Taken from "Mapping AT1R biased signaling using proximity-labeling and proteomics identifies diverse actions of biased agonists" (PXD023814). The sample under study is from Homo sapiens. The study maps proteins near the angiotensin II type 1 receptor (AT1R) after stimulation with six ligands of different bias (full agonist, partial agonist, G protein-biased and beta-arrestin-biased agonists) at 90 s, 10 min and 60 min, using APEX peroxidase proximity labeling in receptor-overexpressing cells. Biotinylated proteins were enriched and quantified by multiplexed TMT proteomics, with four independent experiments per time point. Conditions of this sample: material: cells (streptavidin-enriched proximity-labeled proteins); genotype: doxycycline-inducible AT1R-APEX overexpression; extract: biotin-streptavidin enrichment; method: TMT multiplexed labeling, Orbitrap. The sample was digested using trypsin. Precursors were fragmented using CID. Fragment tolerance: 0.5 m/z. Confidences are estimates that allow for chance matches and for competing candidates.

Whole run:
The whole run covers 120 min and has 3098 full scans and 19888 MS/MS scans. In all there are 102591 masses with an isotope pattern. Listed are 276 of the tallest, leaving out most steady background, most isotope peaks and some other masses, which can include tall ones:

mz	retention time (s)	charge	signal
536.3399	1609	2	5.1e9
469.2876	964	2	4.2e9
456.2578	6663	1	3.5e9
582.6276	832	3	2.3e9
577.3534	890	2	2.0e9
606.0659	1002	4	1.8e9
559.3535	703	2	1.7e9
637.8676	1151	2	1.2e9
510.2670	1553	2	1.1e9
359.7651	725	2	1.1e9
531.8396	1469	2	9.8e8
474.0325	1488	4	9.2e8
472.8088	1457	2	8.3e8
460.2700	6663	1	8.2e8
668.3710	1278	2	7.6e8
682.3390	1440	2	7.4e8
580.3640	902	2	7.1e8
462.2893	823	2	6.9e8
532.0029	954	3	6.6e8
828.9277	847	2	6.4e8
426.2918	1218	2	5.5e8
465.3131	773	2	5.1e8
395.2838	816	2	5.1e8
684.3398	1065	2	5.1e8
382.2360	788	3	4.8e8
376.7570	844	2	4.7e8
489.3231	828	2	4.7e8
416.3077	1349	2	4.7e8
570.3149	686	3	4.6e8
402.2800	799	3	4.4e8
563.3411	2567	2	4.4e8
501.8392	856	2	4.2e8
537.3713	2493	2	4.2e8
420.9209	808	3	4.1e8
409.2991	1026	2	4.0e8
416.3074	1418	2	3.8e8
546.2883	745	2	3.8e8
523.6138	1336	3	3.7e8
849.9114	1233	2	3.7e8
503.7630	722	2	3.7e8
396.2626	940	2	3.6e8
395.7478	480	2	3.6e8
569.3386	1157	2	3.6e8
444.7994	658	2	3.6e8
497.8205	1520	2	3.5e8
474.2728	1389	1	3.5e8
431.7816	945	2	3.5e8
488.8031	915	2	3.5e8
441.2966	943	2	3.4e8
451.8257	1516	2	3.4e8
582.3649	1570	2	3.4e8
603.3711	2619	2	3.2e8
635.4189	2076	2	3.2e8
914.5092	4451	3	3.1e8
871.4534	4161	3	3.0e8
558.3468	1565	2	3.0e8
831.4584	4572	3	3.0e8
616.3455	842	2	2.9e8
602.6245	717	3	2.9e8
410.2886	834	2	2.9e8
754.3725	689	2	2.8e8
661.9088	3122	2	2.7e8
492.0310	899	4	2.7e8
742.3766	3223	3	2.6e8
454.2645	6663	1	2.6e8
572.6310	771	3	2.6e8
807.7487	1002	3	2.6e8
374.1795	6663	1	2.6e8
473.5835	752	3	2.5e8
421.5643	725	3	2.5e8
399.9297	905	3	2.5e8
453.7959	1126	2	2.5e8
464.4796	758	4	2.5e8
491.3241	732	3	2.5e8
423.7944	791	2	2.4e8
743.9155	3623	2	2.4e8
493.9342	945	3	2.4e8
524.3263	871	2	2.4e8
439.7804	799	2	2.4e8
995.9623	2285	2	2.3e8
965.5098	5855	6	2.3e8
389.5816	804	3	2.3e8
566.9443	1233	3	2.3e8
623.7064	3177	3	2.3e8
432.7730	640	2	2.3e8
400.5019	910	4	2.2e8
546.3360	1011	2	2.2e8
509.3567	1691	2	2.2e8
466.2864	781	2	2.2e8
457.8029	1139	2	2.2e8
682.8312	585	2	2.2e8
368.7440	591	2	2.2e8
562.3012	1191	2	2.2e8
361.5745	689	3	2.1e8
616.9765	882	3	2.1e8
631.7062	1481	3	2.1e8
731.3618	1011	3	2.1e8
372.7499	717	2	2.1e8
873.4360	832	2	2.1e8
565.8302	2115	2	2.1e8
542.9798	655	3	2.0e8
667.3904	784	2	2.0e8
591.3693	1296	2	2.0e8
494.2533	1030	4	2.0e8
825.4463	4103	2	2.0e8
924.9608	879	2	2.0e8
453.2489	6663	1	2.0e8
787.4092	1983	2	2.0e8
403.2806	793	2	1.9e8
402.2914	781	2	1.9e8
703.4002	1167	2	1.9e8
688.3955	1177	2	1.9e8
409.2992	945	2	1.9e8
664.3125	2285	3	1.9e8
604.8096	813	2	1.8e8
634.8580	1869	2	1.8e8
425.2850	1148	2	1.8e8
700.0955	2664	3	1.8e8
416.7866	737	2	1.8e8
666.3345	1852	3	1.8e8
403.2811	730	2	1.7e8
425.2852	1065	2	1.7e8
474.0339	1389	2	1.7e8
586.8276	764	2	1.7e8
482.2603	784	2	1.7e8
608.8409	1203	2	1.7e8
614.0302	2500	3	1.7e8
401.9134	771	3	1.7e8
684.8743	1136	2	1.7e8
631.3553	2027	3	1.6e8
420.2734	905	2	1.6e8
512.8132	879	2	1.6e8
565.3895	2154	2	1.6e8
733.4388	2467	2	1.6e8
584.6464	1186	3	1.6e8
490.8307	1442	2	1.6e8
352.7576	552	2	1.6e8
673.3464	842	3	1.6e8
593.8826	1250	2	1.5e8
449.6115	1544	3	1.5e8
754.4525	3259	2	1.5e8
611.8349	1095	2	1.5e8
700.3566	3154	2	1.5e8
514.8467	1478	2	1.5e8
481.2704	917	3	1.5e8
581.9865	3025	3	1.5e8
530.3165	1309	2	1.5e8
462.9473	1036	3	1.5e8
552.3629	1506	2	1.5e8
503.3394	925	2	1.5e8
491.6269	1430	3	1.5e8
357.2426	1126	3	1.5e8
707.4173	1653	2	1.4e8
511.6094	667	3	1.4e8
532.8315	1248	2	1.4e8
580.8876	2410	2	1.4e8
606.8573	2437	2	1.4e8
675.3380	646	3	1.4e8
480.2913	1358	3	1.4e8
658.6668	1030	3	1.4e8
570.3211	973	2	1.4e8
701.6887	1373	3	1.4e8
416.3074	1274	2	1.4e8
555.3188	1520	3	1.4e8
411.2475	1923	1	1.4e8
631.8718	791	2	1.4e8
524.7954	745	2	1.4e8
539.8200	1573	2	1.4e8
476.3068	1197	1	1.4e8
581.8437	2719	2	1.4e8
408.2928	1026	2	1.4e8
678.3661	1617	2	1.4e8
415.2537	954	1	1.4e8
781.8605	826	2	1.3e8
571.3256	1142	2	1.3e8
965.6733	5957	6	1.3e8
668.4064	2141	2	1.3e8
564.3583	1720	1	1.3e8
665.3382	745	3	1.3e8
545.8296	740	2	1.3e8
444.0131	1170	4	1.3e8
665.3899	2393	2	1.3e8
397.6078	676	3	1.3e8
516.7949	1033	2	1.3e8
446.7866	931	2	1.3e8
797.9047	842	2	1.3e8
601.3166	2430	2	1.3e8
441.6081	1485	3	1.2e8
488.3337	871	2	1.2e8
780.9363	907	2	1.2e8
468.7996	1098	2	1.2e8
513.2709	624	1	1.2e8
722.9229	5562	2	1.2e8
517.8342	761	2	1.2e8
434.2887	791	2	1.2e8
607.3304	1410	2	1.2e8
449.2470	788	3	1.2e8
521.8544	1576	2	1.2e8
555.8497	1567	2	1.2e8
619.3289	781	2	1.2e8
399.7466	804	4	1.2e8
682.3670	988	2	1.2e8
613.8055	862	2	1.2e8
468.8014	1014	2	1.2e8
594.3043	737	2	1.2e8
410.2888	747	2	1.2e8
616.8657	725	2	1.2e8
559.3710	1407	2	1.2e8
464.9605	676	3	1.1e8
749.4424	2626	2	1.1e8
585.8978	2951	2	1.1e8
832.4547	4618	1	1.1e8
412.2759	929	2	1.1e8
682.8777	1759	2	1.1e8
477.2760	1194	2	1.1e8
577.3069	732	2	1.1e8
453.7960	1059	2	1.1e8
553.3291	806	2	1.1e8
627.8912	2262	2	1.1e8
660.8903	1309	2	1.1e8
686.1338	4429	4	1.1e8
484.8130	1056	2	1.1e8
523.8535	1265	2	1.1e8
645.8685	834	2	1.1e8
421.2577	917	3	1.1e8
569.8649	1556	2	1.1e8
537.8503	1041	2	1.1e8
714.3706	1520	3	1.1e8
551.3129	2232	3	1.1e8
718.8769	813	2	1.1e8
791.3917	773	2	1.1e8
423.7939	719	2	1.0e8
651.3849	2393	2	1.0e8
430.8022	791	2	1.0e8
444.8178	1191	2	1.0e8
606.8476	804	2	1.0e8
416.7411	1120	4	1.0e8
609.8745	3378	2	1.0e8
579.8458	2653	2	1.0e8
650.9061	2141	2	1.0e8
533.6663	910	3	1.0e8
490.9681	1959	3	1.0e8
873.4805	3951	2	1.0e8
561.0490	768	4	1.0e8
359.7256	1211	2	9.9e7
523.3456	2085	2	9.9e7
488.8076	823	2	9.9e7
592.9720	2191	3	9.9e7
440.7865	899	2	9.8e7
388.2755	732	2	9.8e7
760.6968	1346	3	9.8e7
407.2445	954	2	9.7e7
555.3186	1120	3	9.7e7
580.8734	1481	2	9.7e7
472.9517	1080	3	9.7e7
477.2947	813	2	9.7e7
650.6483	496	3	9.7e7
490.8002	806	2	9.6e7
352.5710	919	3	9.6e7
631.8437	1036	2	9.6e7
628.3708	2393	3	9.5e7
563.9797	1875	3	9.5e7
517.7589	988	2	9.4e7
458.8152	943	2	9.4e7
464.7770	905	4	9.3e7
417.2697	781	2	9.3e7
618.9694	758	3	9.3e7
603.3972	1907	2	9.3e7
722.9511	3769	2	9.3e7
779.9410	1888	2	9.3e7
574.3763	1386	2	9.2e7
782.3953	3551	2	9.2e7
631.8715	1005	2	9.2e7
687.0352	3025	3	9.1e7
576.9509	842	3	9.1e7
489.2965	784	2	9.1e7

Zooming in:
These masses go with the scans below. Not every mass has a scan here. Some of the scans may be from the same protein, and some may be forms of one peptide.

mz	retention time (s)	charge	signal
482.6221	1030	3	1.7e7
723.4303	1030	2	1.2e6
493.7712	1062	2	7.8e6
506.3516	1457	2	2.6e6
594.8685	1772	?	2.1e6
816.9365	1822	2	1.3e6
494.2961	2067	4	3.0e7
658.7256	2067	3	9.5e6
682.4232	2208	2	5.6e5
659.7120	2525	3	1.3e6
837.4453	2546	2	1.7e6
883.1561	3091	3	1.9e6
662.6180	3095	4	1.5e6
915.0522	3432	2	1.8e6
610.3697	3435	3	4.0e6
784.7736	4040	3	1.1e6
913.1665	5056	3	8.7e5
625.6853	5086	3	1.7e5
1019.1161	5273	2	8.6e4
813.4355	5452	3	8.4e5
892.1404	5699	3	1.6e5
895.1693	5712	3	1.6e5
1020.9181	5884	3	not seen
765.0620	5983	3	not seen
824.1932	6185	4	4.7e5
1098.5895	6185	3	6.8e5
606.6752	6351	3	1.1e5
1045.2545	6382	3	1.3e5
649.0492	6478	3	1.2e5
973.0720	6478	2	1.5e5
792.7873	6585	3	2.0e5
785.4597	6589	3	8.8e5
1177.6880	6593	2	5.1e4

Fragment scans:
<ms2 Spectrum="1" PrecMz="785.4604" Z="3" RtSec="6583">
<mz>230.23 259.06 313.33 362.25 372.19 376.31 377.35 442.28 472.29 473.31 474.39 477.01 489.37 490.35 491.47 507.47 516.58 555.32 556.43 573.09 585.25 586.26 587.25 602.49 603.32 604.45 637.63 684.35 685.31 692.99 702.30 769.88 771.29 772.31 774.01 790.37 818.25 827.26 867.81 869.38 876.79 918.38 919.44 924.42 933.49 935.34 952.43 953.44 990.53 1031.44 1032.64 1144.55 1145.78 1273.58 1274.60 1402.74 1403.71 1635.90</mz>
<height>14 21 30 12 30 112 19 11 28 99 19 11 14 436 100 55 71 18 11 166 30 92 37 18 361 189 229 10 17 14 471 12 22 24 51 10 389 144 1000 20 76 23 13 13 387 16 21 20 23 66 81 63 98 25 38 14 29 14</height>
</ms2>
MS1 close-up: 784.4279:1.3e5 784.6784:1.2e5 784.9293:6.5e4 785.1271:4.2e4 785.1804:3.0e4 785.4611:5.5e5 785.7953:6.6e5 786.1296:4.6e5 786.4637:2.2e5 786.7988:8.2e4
Annotation:
- y1, 376.31
- y2, 490.35
- y3, 603.32
- y6, 952.43
- b6, 918.38
- b7, 1031.44
- b8, 1144.55
- b8^2+, 573.09
- b9, 1273.58
- b9^2+, 637.63
- b10, 1402.74
- b14^2+, 933.49
- y2-18, 472.29
- y3-18, 585.25
- y3-17, 586.26
- y5-18, 771.29
- y5-17, 772.31
- b13-18^2+, 867.81
- y4 or b4, 702.30
- y12^2+ or b12^2+, 827.26
- y1 M+1, 377.35
- y2 M+1, 491.47
- y3-17 M+1, 587.25
- y3 M+1, 604.45
- b6 M+1, 919.44
Candidate: [TMT6plex]-IVLFDTLLEEYSVLNK[TMT6plex] [very strong]
Source protein: CAAX prenyl protease 1 homolog (ZMPSTE24, O75844)

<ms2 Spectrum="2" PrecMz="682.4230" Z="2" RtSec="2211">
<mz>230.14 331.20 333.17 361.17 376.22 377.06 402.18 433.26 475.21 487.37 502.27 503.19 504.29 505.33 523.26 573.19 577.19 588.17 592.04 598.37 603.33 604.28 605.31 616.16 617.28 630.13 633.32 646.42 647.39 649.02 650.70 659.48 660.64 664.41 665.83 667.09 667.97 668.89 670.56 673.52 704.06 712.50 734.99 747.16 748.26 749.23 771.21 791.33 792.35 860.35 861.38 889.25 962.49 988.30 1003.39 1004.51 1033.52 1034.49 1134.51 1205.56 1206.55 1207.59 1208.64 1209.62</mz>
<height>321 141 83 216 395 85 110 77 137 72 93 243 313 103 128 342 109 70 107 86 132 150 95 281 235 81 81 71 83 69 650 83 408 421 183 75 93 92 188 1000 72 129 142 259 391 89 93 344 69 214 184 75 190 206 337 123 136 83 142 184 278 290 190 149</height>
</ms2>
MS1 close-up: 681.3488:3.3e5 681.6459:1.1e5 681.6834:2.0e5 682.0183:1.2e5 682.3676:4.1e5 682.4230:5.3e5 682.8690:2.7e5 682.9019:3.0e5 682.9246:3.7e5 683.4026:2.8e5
Annotation:
- y1, 376.22
- y2, 504.29
- y4, 748.26
- y6, 962.49
- y7, 1033.52
- b1, 331.20
- b2, 402.18
- b3, 503.19
- b4, 616.16
- b5, 747.16
- b6, 860.35
- b7, 988.30
- y2-17, 487.37
- b4-18, 598.37
- a3, 475.21
- a4, 588.17
- prec-18^2+, 673.52
- y1 M+1, 377.06
- y2 M+1, 505.33
- y4 M+1, 749.23
- y7 M+1, 1034.49
Candidate: [TMT6plex]-TATIMIQK[TMT6plex] [very strong]
Source protein: Unconventional myosin-Vb (MYO5B, Q9ULV0)

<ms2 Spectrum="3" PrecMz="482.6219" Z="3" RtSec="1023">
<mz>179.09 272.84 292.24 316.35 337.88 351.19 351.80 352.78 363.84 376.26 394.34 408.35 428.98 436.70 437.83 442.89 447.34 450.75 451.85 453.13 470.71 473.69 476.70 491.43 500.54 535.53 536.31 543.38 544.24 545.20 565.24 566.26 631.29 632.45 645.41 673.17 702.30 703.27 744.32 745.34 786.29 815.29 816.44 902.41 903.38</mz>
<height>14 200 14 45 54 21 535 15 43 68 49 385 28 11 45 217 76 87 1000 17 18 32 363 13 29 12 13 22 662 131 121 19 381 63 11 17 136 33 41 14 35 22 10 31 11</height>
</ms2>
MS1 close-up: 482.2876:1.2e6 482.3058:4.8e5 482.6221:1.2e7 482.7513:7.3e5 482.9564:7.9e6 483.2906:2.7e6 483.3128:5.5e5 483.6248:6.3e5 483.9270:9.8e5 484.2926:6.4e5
Annotation:
- y1, 376.26
- y2, 447.34
- y3, 544.24
- y3^2+, 272.84
- y4, 631.29
- y4^2+, 316.35
- y5, 744.32
- b3, 565.24
- b4, 702.30
- b4^2+, 351.80
- b5, 815.29
- b5^2+, 408.35
- b6, 902.41
- b6^2+, 451.85
- y5-18^2+, 363.84
- b6-18^2+, 442.89
- y3 M+1, 545.20
- b3 M+1, 566.26
- y4 M+1, 632.45
- b4 M+1, 703.27
- y5 M+1, 745.34
- b5 M+1, 816.44
- b6 M+1, 903.38
Candidate: [TMT6plex]-TYAHLSPAK[TMT6plex] [very strong]
Source protein: Lipolysis-stimulated lipoprotein receptor (LSR, Q86X29)

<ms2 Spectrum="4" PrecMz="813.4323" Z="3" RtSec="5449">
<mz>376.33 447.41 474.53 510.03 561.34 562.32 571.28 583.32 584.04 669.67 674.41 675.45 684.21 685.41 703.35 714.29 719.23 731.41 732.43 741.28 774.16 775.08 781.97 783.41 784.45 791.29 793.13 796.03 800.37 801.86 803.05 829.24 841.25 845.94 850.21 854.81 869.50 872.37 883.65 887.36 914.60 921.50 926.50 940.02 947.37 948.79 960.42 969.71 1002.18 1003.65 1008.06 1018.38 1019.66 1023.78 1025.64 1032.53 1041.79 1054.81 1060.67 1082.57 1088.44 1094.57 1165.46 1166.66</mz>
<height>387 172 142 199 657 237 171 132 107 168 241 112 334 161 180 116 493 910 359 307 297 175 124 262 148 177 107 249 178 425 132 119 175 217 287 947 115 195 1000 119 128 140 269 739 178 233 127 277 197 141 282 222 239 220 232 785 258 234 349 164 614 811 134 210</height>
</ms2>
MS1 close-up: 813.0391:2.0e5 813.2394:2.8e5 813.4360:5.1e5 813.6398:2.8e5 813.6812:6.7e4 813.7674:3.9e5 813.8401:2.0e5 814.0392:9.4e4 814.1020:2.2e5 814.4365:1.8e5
Annotation:
- y1, 376.33
- y2, 447.41
- y3, 561.34
- y4, 674.41
- y5, 731.41
- y7, 887.36
- b5, 800.37
- b6, 947.37
- b7, 1018.38
- b8, 1165.46
- b11^2+, 719.23
- b14^2+, 854.81
- y7-18, 869.50
- b5-17, 783.41
- b13-18^2+, 796.03
- y3 M+1, 562.32
- y4 M+1, 675.45
- y5 M+1, 732.43
- b5-17 M+1, 784.45
Candidate: [TMT6plex]-DPMNLFAFGDVDGVGINAK[TMT6plex] [very strong]
Source protein: NHL repeat-containing protein 2 (NHLRC2, Q8NBF2)

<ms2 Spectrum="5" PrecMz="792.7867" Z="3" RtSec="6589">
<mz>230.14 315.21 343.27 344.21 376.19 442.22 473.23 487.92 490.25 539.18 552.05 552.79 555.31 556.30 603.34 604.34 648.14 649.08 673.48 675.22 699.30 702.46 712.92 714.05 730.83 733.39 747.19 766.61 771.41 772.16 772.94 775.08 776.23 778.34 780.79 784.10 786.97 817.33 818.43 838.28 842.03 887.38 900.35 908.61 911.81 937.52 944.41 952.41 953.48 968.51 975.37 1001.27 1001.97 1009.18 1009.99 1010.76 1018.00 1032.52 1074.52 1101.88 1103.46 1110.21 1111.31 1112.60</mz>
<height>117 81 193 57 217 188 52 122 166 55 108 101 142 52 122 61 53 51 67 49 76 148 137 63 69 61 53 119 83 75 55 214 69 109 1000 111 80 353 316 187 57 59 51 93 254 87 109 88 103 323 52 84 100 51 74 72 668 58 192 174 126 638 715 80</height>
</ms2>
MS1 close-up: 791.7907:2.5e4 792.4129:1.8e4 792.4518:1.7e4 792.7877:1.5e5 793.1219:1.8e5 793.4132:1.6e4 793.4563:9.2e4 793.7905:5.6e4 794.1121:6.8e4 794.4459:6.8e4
Relative to scan 1, the neutral mass is about 21.98 Da heavier. Recurring here: scan 1's y1, y2, y3 and y6. Shifted by that mass, divided by the ion's charge: that scan's b14^2+ to 944.41.
Annotation:
- y1, 376.19
- y2, 490.25
- y3, 603.34
- y6, 952.41
- y7, 1103.46
- y9^2+, 673.48
- y11^2+, 780.79
- y13^2+, 911.81
- y14^2+, 968.51
- y15^2+, 1018.00
- b1, 343.27
- b2, 442.22
- b3, 555.31
- b5, 817.33
- b10^2+, 712.92
- b13^2+, 887.38
- b14^2+, 944.41
- b15^2+, 1001.27
- y2-17, 473.23
- a1, 315.21
- y4 or b4, 702.46
- y5-18 or y11-18^2+, 771.41
- y12^2+ or b12^2+, 838.28
- prec-18^3+, 786.97
- b3 M+1, 556.30
- y3 M+1, 604.34
Candidate: [TMT6plex]-IVLFDTLLEEYSVLNK[TMT6plex], carrying a sodium ion in place of a proton (+21.982 Da) at an undetermined site [strong]
Source protein: CAAX prenyl protease 1 homolog (ZMPSTE24, O75844)

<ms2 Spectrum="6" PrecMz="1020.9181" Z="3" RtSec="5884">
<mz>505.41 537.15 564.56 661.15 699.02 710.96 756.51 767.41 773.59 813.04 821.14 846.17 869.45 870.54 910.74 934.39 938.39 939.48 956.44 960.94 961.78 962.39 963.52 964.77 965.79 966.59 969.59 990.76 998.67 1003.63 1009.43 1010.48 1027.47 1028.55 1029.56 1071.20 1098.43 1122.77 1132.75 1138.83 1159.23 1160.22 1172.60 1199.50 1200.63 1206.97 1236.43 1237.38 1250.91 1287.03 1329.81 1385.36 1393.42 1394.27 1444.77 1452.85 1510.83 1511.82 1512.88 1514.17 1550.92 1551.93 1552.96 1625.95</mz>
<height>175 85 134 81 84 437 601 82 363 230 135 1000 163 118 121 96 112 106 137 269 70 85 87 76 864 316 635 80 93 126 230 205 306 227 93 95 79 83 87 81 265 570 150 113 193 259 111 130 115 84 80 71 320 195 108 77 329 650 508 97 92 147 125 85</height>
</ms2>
Annotation:
- y8, 938.39
- y9, 1098.43
- y10, 1199.50
- y13, 1510.83
- b5, 756.51
- b6, 869.45
- b7, 956.44
- b8, 1027.47
- b13, 1550.92
- b20^2+, 1159.23
- b21-18^2+, 1200.63
- b8 M+1, 1028.55
Candidate: [TMT6plex]-VQELGLSAPLTVLPTITC[Carbamidomethyl]GHTIEILR [strong]
Source protein: Cystathionine beta-synthase (CBS, P35520)

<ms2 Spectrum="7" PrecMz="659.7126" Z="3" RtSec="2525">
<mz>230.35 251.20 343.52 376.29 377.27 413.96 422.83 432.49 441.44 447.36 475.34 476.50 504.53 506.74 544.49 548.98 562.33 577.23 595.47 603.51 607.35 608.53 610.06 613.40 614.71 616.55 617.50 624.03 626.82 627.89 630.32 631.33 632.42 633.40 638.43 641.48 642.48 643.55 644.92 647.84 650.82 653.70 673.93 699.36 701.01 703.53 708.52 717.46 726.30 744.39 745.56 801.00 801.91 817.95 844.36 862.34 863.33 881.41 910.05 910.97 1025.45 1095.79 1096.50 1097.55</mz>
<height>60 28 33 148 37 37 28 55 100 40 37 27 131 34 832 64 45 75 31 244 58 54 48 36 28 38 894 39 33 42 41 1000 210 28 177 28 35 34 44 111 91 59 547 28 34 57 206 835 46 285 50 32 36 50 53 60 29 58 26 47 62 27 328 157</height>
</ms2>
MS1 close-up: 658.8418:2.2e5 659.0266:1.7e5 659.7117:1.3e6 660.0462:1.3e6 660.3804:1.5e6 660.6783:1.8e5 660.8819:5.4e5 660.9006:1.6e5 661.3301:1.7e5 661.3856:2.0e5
Against scan 3, this peptide measures about 531.27 Da heavier. The peaks in common include that scan's y1, y2, y3, y4 and y5. Moved by the same mass, divided by the ion's charge: scan 3's b3 to 1096.50 (b8 here), b4^2+ to 617.50 (b9^2+ here), b5^2+ to 673.93 (b10^2+ here), b6^2+ to 717.46 (b11^2+ here).
Annotation:
- y1, 376.29
- y2, 447.36
- y3, 544.49
- y4, 631.33
- y5, 744.39
- y6, 881.41
- y6^2+, 441.44
- y13^2+, 817.95
- b3, 577.23
- b6, 862.34
- b7, 1025.45
- b8, 1096.50
- b9^2+, 617.50
- b10^2+, 673.93
- b11^2+, 717.46
- y4-18, 613.40
- b6-18, 844.36
- b11-18^2+, 708.52
- y1 M+1, 377.27
- y4 M+1, 632.42
- y5 M+1, 745.56
- b6 M+1, 863.33
- b8 M+1, 1097.55
Candidate: [TMT6plex]-IYAPSTYAHLSPAK[TMT6plex] [very strong]
Source protein: Lipolysis-stimulated lipoprotein receptor (LSR, Q86X29)

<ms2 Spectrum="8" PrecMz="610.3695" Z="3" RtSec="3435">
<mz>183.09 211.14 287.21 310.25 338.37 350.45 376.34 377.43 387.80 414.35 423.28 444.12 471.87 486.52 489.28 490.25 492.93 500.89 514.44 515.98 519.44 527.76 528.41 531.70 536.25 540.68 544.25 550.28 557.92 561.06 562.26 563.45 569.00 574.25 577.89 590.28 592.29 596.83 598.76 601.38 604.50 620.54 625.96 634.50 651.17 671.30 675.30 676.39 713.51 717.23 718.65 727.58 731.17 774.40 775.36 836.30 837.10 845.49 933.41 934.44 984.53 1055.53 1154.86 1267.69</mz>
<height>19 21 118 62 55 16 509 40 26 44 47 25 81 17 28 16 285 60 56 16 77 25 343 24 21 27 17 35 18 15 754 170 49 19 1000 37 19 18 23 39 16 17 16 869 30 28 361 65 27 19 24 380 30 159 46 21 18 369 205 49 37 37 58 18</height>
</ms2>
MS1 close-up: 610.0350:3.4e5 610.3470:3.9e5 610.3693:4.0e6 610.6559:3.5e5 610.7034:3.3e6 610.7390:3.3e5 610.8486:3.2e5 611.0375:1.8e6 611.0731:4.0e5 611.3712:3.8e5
Annotation:
- y1, 376.34
- y2, 562.26
- y3, 675.30
- y3^2+, 338.37
- y4, 774.40
- y4^2+, 387.80
- y6, 984.53
- y6^2+, 492.93
- b6, 845.49
- b6^2+, 423.28
- b7^2+, 471.87
- b8, 1055.53
- b8^2+, 528.41
- b9, 1154.86
- b9^2+, 577.89
- b10, 1267.69
- b10^2+, 634.50
- b11^2+, 727.58
- b6-18^2+, 414.35
- b9-18^2+, 569.00
- b11-18^2+, 718.65
- y1 M+1, 377.43
- y2 M+1, 563.45
- y3 M+1, 676.39
- y4 M+1, 775.36
Candidate: [TMT6plex]-TSTPTQPIVIWK[TMT6plex] [very strong]
Source protein: Lipolysis-stimulated lipoprotein receptor (LSR, Q86X29)

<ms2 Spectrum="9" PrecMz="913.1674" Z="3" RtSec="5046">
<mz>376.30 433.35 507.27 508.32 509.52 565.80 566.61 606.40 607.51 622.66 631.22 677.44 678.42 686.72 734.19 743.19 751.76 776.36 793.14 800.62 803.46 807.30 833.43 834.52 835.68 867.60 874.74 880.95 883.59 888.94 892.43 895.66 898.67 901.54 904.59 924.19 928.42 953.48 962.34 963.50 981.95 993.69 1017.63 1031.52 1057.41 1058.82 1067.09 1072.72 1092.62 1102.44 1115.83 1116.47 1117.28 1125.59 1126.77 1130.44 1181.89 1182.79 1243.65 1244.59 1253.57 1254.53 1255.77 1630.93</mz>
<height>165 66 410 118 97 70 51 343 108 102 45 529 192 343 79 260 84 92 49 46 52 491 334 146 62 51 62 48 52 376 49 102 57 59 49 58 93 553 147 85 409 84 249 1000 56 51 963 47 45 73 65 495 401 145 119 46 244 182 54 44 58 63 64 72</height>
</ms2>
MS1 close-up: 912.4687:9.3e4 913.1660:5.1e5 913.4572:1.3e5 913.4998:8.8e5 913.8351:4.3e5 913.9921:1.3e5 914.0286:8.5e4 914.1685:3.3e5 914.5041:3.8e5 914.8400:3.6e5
Annotation:
- y1, 376.30
- y2, 507.27
- y3, 606.40
- y4, 677.44
- y5, 776.36
- y6, 833.43
- y8, 1125.59
- y9, 1253.57
- y18^3+, 793.14
- b6, 1017.63
- b7, 1130.44
- b7^2+, 565.80
- b8, 1243.65
- b8^2+, 622.66
- b9^2+, 686.72
- b10^2+, 743.19
- b11^2+, 807.30
- b12^2+, 888.94
- b13^2+, 953.48
- b14^2+, 981.95
- b15^2+, 1031.52
- b17^2+, 1116.47
- b18^2+, 1181.89
- y2 M+1, 508.32
- y3 M+1, 607.51
- y4 M+1, 678.42
- y6 M+1, 834.52
- y8 M+1, 1126.77
- b8 M+1, 1244.59
Candidate: [TMT6plex]-MLHYQDLLQLQYEGVAVMK[TMT6plex] [very strong]
Source protein: Ras GTPase-activating-like protein IQGAP1 (IQGAP1, P46940)

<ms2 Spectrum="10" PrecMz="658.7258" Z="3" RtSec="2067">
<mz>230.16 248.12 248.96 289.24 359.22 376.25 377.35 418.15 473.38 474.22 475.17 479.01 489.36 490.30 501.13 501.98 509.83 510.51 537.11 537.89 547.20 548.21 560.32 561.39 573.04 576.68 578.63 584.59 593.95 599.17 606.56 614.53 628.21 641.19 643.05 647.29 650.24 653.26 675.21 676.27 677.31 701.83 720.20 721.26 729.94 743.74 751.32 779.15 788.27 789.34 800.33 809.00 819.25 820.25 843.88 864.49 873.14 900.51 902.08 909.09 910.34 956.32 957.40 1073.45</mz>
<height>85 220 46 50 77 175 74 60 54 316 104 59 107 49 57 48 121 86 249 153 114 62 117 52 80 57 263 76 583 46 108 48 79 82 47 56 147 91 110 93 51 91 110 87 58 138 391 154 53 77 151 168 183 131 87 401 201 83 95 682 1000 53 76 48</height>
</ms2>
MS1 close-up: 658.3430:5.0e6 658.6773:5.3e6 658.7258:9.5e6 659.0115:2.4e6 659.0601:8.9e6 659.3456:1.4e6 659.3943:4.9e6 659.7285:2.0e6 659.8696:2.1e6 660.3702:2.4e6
Annotation:
- y1, 376.25
- y4, 675.21
- y12^2+, 751.32
- b2, 473.38
- b3, 560.32
- b10^2+, 650.24
- b13^2+, 800.33
- y1-17, 359.22
- a1, 289.24
- b8^2+ or y8^2+, 537.11
- y9^2+ or b9^2+, 593.95
- b3 M+1, 561.39
Candidate: [TMT6plex]-SRSLDLDGIIAEVK[TMT6plex] [strong]
Source protein: Keratin, type II cytoskeletal 7 (KRT7, P08729) (or a close relative)

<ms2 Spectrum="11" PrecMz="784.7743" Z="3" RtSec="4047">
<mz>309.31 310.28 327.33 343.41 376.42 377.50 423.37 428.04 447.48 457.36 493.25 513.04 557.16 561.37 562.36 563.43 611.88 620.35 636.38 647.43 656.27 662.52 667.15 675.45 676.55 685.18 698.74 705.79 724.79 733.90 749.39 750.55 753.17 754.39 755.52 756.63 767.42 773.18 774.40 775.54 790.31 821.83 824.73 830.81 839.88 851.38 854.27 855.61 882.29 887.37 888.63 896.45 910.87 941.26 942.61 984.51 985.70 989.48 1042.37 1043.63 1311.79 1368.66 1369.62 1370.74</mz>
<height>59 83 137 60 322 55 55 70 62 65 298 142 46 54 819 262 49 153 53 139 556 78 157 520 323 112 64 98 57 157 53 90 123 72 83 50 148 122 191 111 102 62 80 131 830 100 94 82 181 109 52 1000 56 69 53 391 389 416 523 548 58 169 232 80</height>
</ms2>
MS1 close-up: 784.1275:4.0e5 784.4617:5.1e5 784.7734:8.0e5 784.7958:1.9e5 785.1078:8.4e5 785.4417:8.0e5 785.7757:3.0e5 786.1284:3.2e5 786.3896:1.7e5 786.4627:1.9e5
Compared with scan 8, the neutral mass is about 523.21 Da heavier. Shared peaks include that scan's y1, y2, y3, y4 and y6. Moved by the same mass, divided by the ion's charge: that scan's b6 to 1368.66 (b10 here), b6^2+ to 685.18 (b10^2+ here), b8^2+ to 790.31 (b12^2+ here), b9^2+ to 839.88 (b13^2+ here), b10^2+ to 896.45 (b14^2+ here).
Annotation:
- y1, 376.42
- y2, 562.36
- y3, 675.45
- y4, 774.40
- y6, 984.51
- y9^2+, 656.27
- b4, 753.17
- b5, 854.27
- b6, 941.26
- b7, 1042.37
- b10, 1368.66
- b10^2+, 685.18
- b12^2+, 790.31
- b13^2+, 839.88
- b14^2+, 896.45
- b15^2+, 989.48
- b8-18^2+, 561.37
- b9-18^2+, 611.88
- y1 M+1, 377.50
- y2 M+1, 563.43
- y4 M+1, 775.54
Candidate: [TMT6plex]-TYQMTSTPTQPIVIWK[TMT6plex] [very strong]
Source protein: Lipolysis-stimulated lipoprotein receptor (LSR, Q86X29)

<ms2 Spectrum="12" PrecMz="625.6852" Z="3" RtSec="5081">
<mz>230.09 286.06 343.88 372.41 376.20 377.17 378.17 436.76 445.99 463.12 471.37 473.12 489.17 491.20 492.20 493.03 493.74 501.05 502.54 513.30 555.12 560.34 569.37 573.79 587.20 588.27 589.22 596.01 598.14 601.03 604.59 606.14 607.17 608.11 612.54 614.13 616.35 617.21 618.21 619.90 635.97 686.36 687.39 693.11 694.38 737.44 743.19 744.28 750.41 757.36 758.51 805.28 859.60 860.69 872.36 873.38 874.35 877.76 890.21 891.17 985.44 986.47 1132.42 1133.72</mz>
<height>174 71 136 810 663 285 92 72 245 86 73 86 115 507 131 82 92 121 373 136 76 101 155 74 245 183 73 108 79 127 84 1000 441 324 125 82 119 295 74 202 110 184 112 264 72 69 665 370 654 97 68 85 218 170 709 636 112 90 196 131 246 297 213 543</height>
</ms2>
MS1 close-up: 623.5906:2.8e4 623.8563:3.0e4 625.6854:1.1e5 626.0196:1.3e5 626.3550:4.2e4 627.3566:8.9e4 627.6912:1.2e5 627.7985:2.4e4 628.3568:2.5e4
Annotation:
- y1, 376.20
- y2, 491.20
- y3, 606.14
- y4, 743.19
- y4^2+, 372.41
- y5, 890.21
- y6^2+, 502.54
- b3, 587.20
- b4, 686.36
- b5, 757.36
- b6, 872.36
- b6^2+, 436.76
- b7, 985.44
- b8, 1132.42
- y2-18, 473.12
- b11^2+ or y11^2+, 750.41
- prec-18^3+, 619.90
- y2 M+1, 492.20
- y3 M+1, 607.17
- y4 M+1, 744.28
- y5 M+1, 891.17
Candidate: [TMT6plex]-FPLVADLFHDDK[TMT6plex] [very strong]
Source protein: Unconventional myosin-Vb (MYO5B, Q9ULV0)

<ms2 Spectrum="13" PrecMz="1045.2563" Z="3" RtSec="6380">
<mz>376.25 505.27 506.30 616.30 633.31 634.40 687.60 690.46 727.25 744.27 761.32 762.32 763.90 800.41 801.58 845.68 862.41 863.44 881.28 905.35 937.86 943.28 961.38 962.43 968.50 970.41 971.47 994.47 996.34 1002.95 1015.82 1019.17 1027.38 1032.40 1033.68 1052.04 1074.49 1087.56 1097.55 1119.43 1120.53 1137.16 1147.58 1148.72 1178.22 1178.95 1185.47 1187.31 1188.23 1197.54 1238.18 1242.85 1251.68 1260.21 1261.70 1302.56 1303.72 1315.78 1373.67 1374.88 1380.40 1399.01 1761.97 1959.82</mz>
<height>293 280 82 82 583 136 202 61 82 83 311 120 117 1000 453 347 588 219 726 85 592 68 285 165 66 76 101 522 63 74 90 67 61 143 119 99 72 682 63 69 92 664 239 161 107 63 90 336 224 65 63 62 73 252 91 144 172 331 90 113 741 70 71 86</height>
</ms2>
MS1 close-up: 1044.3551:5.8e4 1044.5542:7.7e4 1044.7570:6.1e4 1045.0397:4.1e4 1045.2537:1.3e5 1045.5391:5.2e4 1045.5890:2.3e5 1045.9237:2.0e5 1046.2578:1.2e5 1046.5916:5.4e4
Annotation:
- y1, 376.25
- y2, 505.27
- y3, 633.31
- y4, 761.32
- y5, 862.41
- y6, 961.38
- y7, 1032.40
- y8, 1147.58
- y10, 1373.67
- y10^2+, 687.60
- y18^2+, 1119.43
- b6, 800.41
- b8, 968.50
- b10, 1197.54
- b13^2+, 763.90
- b14^2+, 845.68
- b15^2+, 881.28
- b16^2+, 937.86
- b17^2+, 994.47
- b18^2+, 1052.04
- b19^2+, 1087.56
- b21^2+, 1187.31
- b22^2+, 1251.68
- y3-17, 616.30
- y4-17, 744.27
- y17-18^2+, 1074.49
- b12-18^2+, 690.46
- b21-18^2+, 1178.22
- y2 M+1, 506.30
- y3 M+1, 634.40
- y4 M+1, 762.32
- b6 M+1, 801.58
- y5 M+1, 863.44
- y6 M+1, 962.43
- y8 M+1, 1148.72
Candidate: [TMT6plex]-SLSGLLPAQTSLEYALLDAVTQQEK[TMT6plex] [very strong]
Source protein: NHL repeat-containing protein 2 (NHLRC2, Q8NBF2)

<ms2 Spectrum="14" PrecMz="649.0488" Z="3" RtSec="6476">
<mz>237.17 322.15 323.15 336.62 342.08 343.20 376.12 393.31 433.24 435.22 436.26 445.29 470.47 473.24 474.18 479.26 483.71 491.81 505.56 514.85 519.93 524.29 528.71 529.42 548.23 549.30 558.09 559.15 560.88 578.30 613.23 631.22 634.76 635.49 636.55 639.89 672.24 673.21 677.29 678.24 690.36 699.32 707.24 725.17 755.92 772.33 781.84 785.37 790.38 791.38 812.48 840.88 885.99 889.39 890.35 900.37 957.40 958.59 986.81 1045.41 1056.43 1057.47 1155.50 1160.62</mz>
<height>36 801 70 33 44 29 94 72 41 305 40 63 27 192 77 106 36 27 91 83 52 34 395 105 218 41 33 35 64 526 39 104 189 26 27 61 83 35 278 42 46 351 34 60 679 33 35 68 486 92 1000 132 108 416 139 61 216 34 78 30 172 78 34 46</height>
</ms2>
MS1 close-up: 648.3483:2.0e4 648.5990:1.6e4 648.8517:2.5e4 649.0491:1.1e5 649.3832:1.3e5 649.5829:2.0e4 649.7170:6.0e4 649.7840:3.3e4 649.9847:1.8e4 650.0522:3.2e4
Annotation:
- y2, 322.15
- y3, 435.22
- y4, 548.23
- y5, 677.29
- y6, 790.38
- y7, 889.39
- y7^2+, 445.29
- y10, 1160.62
- b3, 558.09
- b4, 672.24
- b5, 785.37
- b6, 900.37
- b7, 957.40
- b7^2+, 479.26
- b8, 1056.43
- b8^2+, 528.71
- b9, 1155.50
- b9^2+, 578.30
- b10^2+, 634.76
- b11^2+, 699.32
- b12^2+, 755.92
- b13^2+, 812.48
- b14^2+, 885.99
- y6-18, 772.33
- b11-18^2+, 690.36
- y4 M+1, 549.30
- b4 M+1, 673.21
- y5 M+1, 678.24
- y6 M+1, 791.38
- y7 M+1, 890.35
- b7 M+1, 958.59
- b8 M+1, 1057.47
Candidate: [TMT6plex]-LSQNLDGVVIELLFR [very strong]
Source protein: Protein EFR3 homolog B (EFR3B, Q9Y2G0)

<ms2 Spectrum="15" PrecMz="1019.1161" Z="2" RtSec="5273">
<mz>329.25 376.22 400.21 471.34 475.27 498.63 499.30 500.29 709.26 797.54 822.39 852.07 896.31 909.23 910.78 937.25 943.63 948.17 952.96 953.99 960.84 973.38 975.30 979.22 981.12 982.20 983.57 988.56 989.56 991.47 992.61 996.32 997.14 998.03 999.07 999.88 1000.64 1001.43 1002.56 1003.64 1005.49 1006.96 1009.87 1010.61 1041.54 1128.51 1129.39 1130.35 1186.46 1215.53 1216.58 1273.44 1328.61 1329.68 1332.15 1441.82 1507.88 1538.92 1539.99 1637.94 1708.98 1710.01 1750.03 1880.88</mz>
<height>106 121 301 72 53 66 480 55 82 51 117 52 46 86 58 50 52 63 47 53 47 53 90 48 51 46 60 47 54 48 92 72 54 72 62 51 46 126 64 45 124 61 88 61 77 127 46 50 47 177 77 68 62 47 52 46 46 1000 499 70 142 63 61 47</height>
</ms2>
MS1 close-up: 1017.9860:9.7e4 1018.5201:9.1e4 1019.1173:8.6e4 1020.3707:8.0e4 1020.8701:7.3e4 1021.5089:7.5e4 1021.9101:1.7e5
Annotation:
- y10, 1041.54
- y11, 1128.51
- y12, 1215.53
- y13, 1328.61
- y14, 1441.82
- y15, 1538.92
- y16, 1637.94
- y17, 1708.98
- b1, 329.25
- b2, 400.21
- b3, 499.30
- b5, 709.26
- b6, 822.39
- b14, 1507.88
- b16, 1750.03
- a3, 471.34
- b7 or y8-18, 909.23
- prec-18^2+, 1009.87
- b3 M+1, 500.29
- y11 M+1, 1129.39
- y12 M+1, 1216.58
- y13 M+1, 1329.68
- y15 M+1, 1539.99
- y17 M+1, 1710.01
Candidate: [TMT6plex]-VAVPLLSSGGQVAVLELR [very strong]
Source protein: Coronin-7 (CORO7, P57737)

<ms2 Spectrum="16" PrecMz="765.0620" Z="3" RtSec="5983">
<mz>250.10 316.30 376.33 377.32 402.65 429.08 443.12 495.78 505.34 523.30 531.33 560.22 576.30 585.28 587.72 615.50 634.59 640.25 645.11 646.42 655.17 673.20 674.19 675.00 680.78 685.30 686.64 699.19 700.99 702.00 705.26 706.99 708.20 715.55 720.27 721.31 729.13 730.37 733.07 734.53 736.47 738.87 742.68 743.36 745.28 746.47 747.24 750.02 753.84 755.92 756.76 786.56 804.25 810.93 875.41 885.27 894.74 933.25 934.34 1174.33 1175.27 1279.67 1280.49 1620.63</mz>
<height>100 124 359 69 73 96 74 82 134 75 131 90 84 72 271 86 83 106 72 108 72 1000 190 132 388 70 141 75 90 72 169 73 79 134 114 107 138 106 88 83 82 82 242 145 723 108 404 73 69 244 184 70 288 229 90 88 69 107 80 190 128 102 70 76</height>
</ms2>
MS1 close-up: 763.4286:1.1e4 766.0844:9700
Annotation:
- y1, 376.33
- y2, 505.34
- y3, 576.30
- y4, 673.20
- y5, 804.25
- y5^2+, 402.65
- y6, 933.25
- y7^2+, 560.22
- b6, 875.41
- b7^2+, 495.78
- b8^2+, 531.33
- b9, 1174.33
- b9^2+, 587.72
- b10^2+, 680.78
- b11^2+, 745.28
- b12, 1620.63
- b12^2+, 810.93
- b14^2+, 894.74
- y4-18, 655.17
- b11-18^2+, 736.47
- y1 M+1, 377.32
- y4 M+1, 674.19
- y6 M+1, 934.34
- b9 M+1, 1175.27
Candidate: [TMT6plex]-GMWASLDALWEMPAEK[TMT6plex] [very strong]
Source protein: CAAX prenyl protease 1 homolog (ZMPSTE24, O75844)

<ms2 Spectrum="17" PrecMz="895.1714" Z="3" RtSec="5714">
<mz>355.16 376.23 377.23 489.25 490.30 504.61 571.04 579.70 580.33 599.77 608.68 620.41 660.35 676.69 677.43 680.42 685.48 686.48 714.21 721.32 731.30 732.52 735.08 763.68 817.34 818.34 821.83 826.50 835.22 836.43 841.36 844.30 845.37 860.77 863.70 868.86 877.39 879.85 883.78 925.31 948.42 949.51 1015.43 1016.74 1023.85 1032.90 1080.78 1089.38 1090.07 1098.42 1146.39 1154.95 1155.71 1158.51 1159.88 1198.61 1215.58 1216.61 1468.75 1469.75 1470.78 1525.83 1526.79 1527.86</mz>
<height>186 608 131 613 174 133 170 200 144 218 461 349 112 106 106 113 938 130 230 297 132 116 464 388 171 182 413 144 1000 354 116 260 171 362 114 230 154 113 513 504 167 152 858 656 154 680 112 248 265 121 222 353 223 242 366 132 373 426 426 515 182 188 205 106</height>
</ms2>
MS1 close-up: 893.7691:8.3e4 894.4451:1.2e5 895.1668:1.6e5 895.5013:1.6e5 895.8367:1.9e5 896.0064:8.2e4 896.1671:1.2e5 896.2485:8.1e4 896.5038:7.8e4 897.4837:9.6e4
Annotation:
- y1, 376.23
- y2, 489.25
- y3, 620.41
- y4, 721.32
- y6, 948.42
- y8, 1158.51
- y9, 1215.58
- b4, 660.35
- b5, 731.30
- b6, 844.30
- b8, 1015.43
- b11^2+, 685.48
- b12, 1468.75
- b12^2+, 735.08
- b13, 1525.83
- b13^2+, 763.68
- b15^2+, 868.86
- b16^2+, 925.31
- b18^2+, 1032.90
- b19^2+, 1098.42
- b20^2+, 1154.95
- y5-18, 817.34
- y5-17, 818.34
- y9-17, 1198.61
- y5 or y13^2+, 835.22
- y1 M+1, 377.23
- y2 M+1, 490.30
- b6 M+1, 845.37
- b13 M+1, 1526.79
Candidate: [TMT6plex]-MLGEALGNPQEVGPLLNTMIK[TMT6plex] [very strong]
Source protein: Hypoxia-inducible factor 1-alpha inhibitor (HIF1AN, Q9NWT6)

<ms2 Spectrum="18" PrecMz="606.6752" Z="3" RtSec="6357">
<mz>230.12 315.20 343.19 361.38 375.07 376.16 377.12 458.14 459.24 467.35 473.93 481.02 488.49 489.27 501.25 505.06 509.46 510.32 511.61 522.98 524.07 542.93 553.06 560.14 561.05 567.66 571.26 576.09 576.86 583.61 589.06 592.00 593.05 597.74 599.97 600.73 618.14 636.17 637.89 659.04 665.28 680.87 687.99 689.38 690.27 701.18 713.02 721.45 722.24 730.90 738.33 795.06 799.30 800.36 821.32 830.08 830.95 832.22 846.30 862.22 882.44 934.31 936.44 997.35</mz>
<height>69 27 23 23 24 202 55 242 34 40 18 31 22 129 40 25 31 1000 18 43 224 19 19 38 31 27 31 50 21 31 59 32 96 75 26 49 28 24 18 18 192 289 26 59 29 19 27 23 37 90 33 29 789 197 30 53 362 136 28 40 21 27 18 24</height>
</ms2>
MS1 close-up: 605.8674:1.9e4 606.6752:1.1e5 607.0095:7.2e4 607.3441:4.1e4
Annotation:
- y1, 376.16
- y2, 489.27
- y6, 997.35
- y7^2+, 567.66
- y9^2+, 680.87
- y10^2+, 738.33
- b1, 343.19
- b2, 458.14
- b3, 571.26
- b5, 821.32
- b9^2+, 665.28
- a1, 315.20
- y1 M+1, 377.12
- b2 M+1, 459.24
Candidate: [TMT6plex]-LDILDMFTEIK[TMT6plex] + a sodium ion in place of a proton (+21.982 Da) (site open) [strong]
Source protein: Adenylosuccinate synthetase isozyme 2 (ADSS2, P30520)

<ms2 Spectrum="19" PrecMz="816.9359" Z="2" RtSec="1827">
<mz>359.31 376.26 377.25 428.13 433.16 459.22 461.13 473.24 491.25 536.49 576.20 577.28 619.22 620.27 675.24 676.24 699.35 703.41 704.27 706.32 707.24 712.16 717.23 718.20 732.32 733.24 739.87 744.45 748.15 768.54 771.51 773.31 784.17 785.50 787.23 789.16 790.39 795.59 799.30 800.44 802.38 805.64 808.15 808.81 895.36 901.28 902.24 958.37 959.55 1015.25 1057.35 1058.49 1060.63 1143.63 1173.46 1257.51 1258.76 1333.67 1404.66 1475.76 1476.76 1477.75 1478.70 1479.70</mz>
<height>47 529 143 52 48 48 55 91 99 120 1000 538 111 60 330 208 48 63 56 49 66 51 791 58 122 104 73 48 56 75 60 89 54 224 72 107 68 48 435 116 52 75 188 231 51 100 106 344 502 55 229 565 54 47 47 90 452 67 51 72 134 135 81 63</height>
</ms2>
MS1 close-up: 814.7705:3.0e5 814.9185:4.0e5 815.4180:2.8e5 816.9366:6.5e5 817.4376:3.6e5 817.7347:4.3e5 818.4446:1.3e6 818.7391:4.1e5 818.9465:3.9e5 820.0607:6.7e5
Annotation:
- y1, 376.26
- y2, 491.25
- y3, 619.22
- y4, 732.32
- y6, 958.37
- y7, 1057.35
- b2, 461.13
- b3, 576.20
- b4, 675.24
- b6, 901.28
- b9, 1257.51
- y2-18, 473.24
- a2, 433.16
- prec-18^2+, 808.15
- prec-17^2+, 808.81
- y1 M+1, 377.25
- y3 M+1, 620.27
Candidate: [TMT6plex]-AC[Carbamidomethyl]DVPELQDK[TMT6plex] [very strong]
Source protein: Ras GTPase-activating-like protein IQGAP1 (IQGAP1, P46940)

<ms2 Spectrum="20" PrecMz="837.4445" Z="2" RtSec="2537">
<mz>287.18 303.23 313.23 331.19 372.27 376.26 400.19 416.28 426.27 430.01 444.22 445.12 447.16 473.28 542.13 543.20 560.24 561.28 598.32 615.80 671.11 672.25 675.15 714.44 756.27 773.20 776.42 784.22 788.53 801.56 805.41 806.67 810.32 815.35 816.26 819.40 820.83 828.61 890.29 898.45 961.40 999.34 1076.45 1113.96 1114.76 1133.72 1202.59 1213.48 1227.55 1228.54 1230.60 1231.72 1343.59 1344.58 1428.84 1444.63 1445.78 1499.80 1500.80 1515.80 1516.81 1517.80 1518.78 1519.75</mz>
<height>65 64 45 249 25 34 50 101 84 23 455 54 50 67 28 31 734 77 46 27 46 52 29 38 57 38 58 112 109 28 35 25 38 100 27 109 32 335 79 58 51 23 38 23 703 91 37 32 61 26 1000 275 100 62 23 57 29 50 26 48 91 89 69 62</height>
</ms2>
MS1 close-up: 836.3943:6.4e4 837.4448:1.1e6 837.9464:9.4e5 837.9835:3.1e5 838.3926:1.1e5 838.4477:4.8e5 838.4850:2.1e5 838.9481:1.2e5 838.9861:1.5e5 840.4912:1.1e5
Annotation:
- y4, 447.16
- y5, 560.24
- y6, 675.15
- y7, 776.42
- y8, 890.29
- y9, 1076.45
- y10, 1133.72
- y11, 1230.60
- y11^2+, 615.80
- y12, 1343.59
- y12^2+, 672.25
- b1, 331.19
- b2, 444.22
- b4, 598.32
- b5, 784.22
- b6, 898.45
- b7, 999.34
- b8, 1114.76
- b9, 1227.55
- b11, 1428.84
- b12, 1499.80
- y5-17, 543.20
- y11-17, 1213.48
- b2-18, 426.27
- a1, 303.23
- a2, 416.28
- a5, 756.27
- prec-18^2+, 828.61
- b2 M+1, 445.12
- y5 M+1, 561.28
- b9 M+1, 1228.54
- y11 M+1, 1231.72
- y12 M+1, 1344.58
- b12 M+1, 1500.80
Candidate: [TMT6plex]-TLPGWNTDISNAR [very strong]
Source protein: Adenylosuccinate synthetase isozyme 2 (ADSS2, P30520)

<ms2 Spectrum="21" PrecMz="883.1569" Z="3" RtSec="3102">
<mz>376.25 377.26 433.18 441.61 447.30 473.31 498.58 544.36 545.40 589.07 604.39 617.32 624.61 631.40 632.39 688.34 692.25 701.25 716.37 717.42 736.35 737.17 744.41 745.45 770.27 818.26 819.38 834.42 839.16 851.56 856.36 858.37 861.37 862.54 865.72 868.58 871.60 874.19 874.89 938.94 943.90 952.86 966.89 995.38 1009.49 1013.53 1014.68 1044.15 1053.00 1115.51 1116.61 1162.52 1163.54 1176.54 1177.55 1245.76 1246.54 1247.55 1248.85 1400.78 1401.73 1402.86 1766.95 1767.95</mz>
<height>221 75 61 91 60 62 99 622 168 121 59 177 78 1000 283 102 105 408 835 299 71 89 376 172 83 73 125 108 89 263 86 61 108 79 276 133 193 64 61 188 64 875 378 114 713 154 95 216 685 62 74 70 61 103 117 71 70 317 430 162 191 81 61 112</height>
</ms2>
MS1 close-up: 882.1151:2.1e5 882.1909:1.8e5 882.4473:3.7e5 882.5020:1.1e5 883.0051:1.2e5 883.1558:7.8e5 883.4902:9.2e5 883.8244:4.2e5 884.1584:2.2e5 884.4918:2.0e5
Compared with scan 7, this peptide measures about 670.33 Da heavier. Shared peaks include that scan's y1, y2, y3, y4, y5 and y13^2+. Shifted by that mass, divided by the ion's charge: that scan's b3 to 1247.55 (b11 here), b8 to 1766.95 (b16 here), b9^2+ to 952.86 (b17^2+ here), b10^2+ to 1009.49 (b18^2+ here), b11^2+ to 1053.00 (b19^2+ here).
Annotation:
- y1, 376.25
- y2, 447.30
- y3, 544.36
- y4, 631.40
- y5, 744.41
- y8, 1115.51
- y11, 1400.78
- y11^2+, 701.25
- y12^2+, 736.35
- y13^2+, 818.26
- y16^2+, 966.89
- b3, 473.31
- b5, 617.32
- b9, 1013.53
- b10, 1176.54
- b11, 1247.55
- b11^2+, 624.61
- b16, 1766.95
- b17^2+, 952.86
- b18^2+, 1009.49
- b19^2+, 1053.00
- a6, 688.34
- b6 or b13^2+, 716.37
- y1 M+1, 377.26
- y3 M+1, 545.40
- y4 M+1, 632.39
- y5 M+1, 745.45
- b9 M+1, 1014.68
Candidate: [TMT6plex]-AATSGVPSIYAPSTYAHLSPAK[TMT6plex] [very strong]
Source protein: Lipolysis-stimulated lipoprotein receptor (LSR, Q86X29)

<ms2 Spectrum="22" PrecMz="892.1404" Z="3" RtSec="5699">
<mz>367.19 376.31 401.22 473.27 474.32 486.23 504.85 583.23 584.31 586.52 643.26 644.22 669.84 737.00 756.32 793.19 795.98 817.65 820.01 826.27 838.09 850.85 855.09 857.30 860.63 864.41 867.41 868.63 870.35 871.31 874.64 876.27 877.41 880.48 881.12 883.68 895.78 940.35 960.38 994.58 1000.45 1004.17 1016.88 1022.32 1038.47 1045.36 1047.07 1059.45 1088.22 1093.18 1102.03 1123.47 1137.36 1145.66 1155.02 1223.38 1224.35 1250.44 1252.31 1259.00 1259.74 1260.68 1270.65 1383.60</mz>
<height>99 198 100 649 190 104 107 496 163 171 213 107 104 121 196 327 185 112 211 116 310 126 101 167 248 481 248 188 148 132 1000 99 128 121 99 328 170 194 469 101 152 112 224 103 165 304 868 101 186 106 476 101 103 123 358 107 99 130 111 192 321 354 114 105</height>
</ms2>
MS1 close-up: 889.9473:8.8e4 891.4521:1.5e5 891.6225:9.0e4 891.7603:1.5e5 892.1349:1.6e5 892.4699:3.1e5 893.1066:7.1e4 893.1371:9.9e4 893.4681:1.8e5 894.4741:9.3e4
Annotation: no assignments
Candidate: no peptide assigned

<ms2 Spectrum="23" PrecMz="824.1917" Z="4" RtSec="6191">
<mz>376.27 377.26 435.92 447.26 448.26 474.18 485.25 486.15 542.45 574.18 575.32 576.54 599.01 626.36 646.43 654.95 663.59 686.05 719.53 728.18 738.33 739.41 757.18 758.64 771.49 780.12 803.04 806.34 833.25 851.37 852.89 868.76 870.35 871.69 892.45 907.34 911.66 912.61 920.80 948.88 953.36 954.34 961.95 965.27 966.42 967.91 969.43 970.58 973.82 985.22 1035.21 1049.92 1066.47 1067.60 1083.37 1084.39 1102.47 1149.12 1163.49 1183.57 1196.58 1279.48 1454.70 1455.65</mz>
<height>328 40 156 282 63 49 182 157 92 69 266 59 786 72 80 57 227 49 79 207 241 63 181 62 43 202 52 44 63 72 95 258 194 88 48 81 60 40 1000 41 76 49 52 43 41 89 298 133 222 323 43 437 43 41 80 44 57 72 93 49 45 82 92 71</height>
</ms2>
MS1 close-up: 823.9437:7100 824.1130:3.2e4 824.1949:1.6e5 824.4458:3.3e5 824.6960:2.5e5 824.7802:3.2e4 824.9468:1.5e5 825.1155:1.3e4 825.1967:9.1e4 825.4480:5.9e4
Annotation:
- y1, 376.27
- y2, 447.26
- y3, 575.32
- y4, 738.33
- y5, 851.37
- y11^2+, 780.12
- y13^2+, 871.69
- y14^2+, 920.80
- y15^2+, 985.22
- y16^2+, 1049.92
- y18^2+, 1163.49
- b4, 626.36
- b5, 757.18
- b6, 870.35
- b6^2+, 435.92
- b7, 969.43
- b7^2+, 485.25
- b8, 1083.37
- b8^2+, 542.45
- b9, 1196.58
- b9^2+, 599.01
- b11, 1454.70
- b14^2+, 868.76
- y12-18^2+, 806.34
- b8-17, 1066.47
- y1 M+1, 377.26
- y2 M+1, 448.26
- y4 M+1, 739.41
- b7 M+1, 970.58
- b8 M+1, 1084.39
- b11 M+1, 1455.65
Candidate: [TMT6plex]-NPNAMLVNLEEPLASTYQDILYQAK[TMT6plex] [very strong]
Source protein: Ras GTPase-activating-like protein IQGAP1 (IQGAP1, P46940)

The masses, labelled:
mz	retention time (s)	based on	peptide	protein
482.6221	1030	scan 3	[TMT6plex]-TYAHLSPAK[TMT6plex]	LSR
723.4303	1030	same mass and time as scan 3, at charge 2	[TMT6plex]-TYAHLSPAK[TMT6plex]	LSR
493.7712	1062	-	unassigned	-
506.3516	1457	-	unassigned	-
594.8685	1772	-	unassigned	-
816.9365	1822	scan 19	[TMT6plex]-AC[Carbamidomethyl]DVPELQDK[TMT6plex]	IQGAP1
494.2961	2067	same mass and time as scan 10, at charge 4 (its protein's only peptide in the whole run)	[TMT6plex]-SRSLDLDGIIAEVK[TMT6plex]	KRT7 (or a close relative) (rests on one peptide)
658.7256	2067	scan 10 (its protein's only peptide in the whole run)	[TMT6plex]-SRSLDLDGIIAEVK[TMT6plex]	KRT7 (or a close relative) (rests on one peptide)
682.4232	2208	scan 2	[TMT6plex]-TATIMIQK[TMT6plex]	MYO5B
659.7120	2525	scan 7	[TMT6plex]-IYAPSTYAHLSPAK[TMT6plex]	LSR
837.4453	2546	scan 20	[TMT6plex]-TLPGWNTDISNAR	ADSS2
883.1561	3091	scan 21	[TMT6plex]-AATSGVPSIYAPSTYAHLSPAK[TMT6plex]	LSR
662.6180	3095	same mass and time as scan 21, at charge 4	[TMT6plex]-AATSGVPSIYAPSTYAHLSPAK[TMT6plex]	LSR
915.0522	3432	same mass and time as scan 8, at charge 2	[TMT6plex]-TSTPTQPIVIWK[TMT6plex]	LSR
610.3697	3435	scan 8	[TMT6plex]-TSTPTQPIVIWK[TMT6plex]	LSR
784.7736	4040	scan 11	[TMT6plex]-TYQMTSTPTQPIVIWK[TMT6plex]	LSR
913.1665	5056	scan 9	[TMT6plex]-MLHYQDLLQLQYEGVAVMK[TMT6plex]	IQGAP1
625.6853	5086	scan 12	[TMT6plex]-FPLVADLFHDDK[TMT6plex]	MYO5B
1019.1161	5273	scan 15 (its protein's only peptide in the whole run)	[TMT6plex]-VAVPLLSSGGQVAVLELR	CORO7 (rests on one peptide)
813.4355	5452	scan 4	[TMT6plex]-DPMNLFAFGDVDGVGINAK[TMT6plex]	NHLRC2
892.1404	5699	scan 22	unassigned	-
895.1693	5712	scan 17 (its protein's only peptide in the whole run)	[TMT6plex]-MLGEALGNPQEVGPLLNTMIK[TMT6plex]	HIF1AN (rests on one peptide)
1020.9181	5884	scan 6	[TMT6plex]-VQELGLSAPLTVLPTITC[Carbamidomethyl]GHTIEILR	CBS
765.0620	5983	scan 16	[TMT6plex]-GMWASLDALWEMPAEK[TMT6plex]	ZMPSTE24
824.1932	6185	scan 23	[TMT6plex]-NPNAMLVNLEEPLASTYQDILYQAK[TMT6plex]	IQGAP1
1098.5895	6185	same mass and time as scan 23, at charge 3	[TMT6plex]-NPNAMLVNLEEPLASTYQDILYQAK[TMT6plex]	IQGAP1
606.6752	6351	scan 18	[TMT6plex]-LDILDMFTEIK[TMT6plex], carrying a sodium ion in place of a proton (+21.982 Da) at an undetermined site	ADSS2
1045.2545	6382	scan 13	[TMT6plex]-SLSGLLPAQTSLEYALLDAVTQQEK[TMT6plex]	NHLRC2
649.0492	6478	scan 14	[TMT6plex]-LSQNLDGVVIELLFR	EFR3B
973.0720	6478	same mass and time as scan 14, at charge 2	[TMT6plex]-LSQNLDGVVIELLFR	EFR3B
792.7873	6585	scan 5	[TMT6plex]-IVLFDTLLEEYSVLNK[TMT6plex] with a sodium ion in place of a proton (+21.982 Da) (unlocalised)	ZMPSTE24
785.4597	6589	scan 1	[TMT6plex]-IVLFDTLLEEYSVLNK[TMT6plex]	ZMPSTE24
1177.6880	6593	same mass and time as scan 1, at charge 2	[TMT6plex]-IVLFDTLLEEYSVLNK[TMT6plex]	ZMPSTE24

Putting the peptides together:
- Scans 1, 5 and 16: 2 peptides of CAAX prenyl protease 1 homolog (ZMPSTE24, O75844). These scans cover residues 2-17 and 277-292 of its 475 residues.
- Scans 2 and 12: 2 peptides of Unconventional myosin-Vb (MYO5B, Q9ULV0). These scans cover residues 585-596 and 766-773 of its 1848 residues.
- Scans 3, 7, 8, 11 and 21: 5 peptides of Lipolysis-stimulated lipoprotein receptor (LSR, Q86X29). These scans cover residues 112-127 and 314-335 of its 649 residues.
- Scans 4 and 13: 2 peptides of NHL repeat-containing protein 2 (NHLRC2, Q8NBF2). These scans cover residues 10-34 and 455-473 of its 726 residues.
- Scans 9, 19 and 23: 3 peptides of Ras GTPase-activating-like protein IQGAP1 (IQGAP1, P46940). These scans cover residues 242-266, 1269-1278 and 1616-1634 of its 1657 residues.
- Scans 18 and 20: 2 peptides of Adenylosuccinate synthetase isozyme 2 (ADSS2, P30520). These scans cover residues 363-373 and 404-416 of its 456 residues.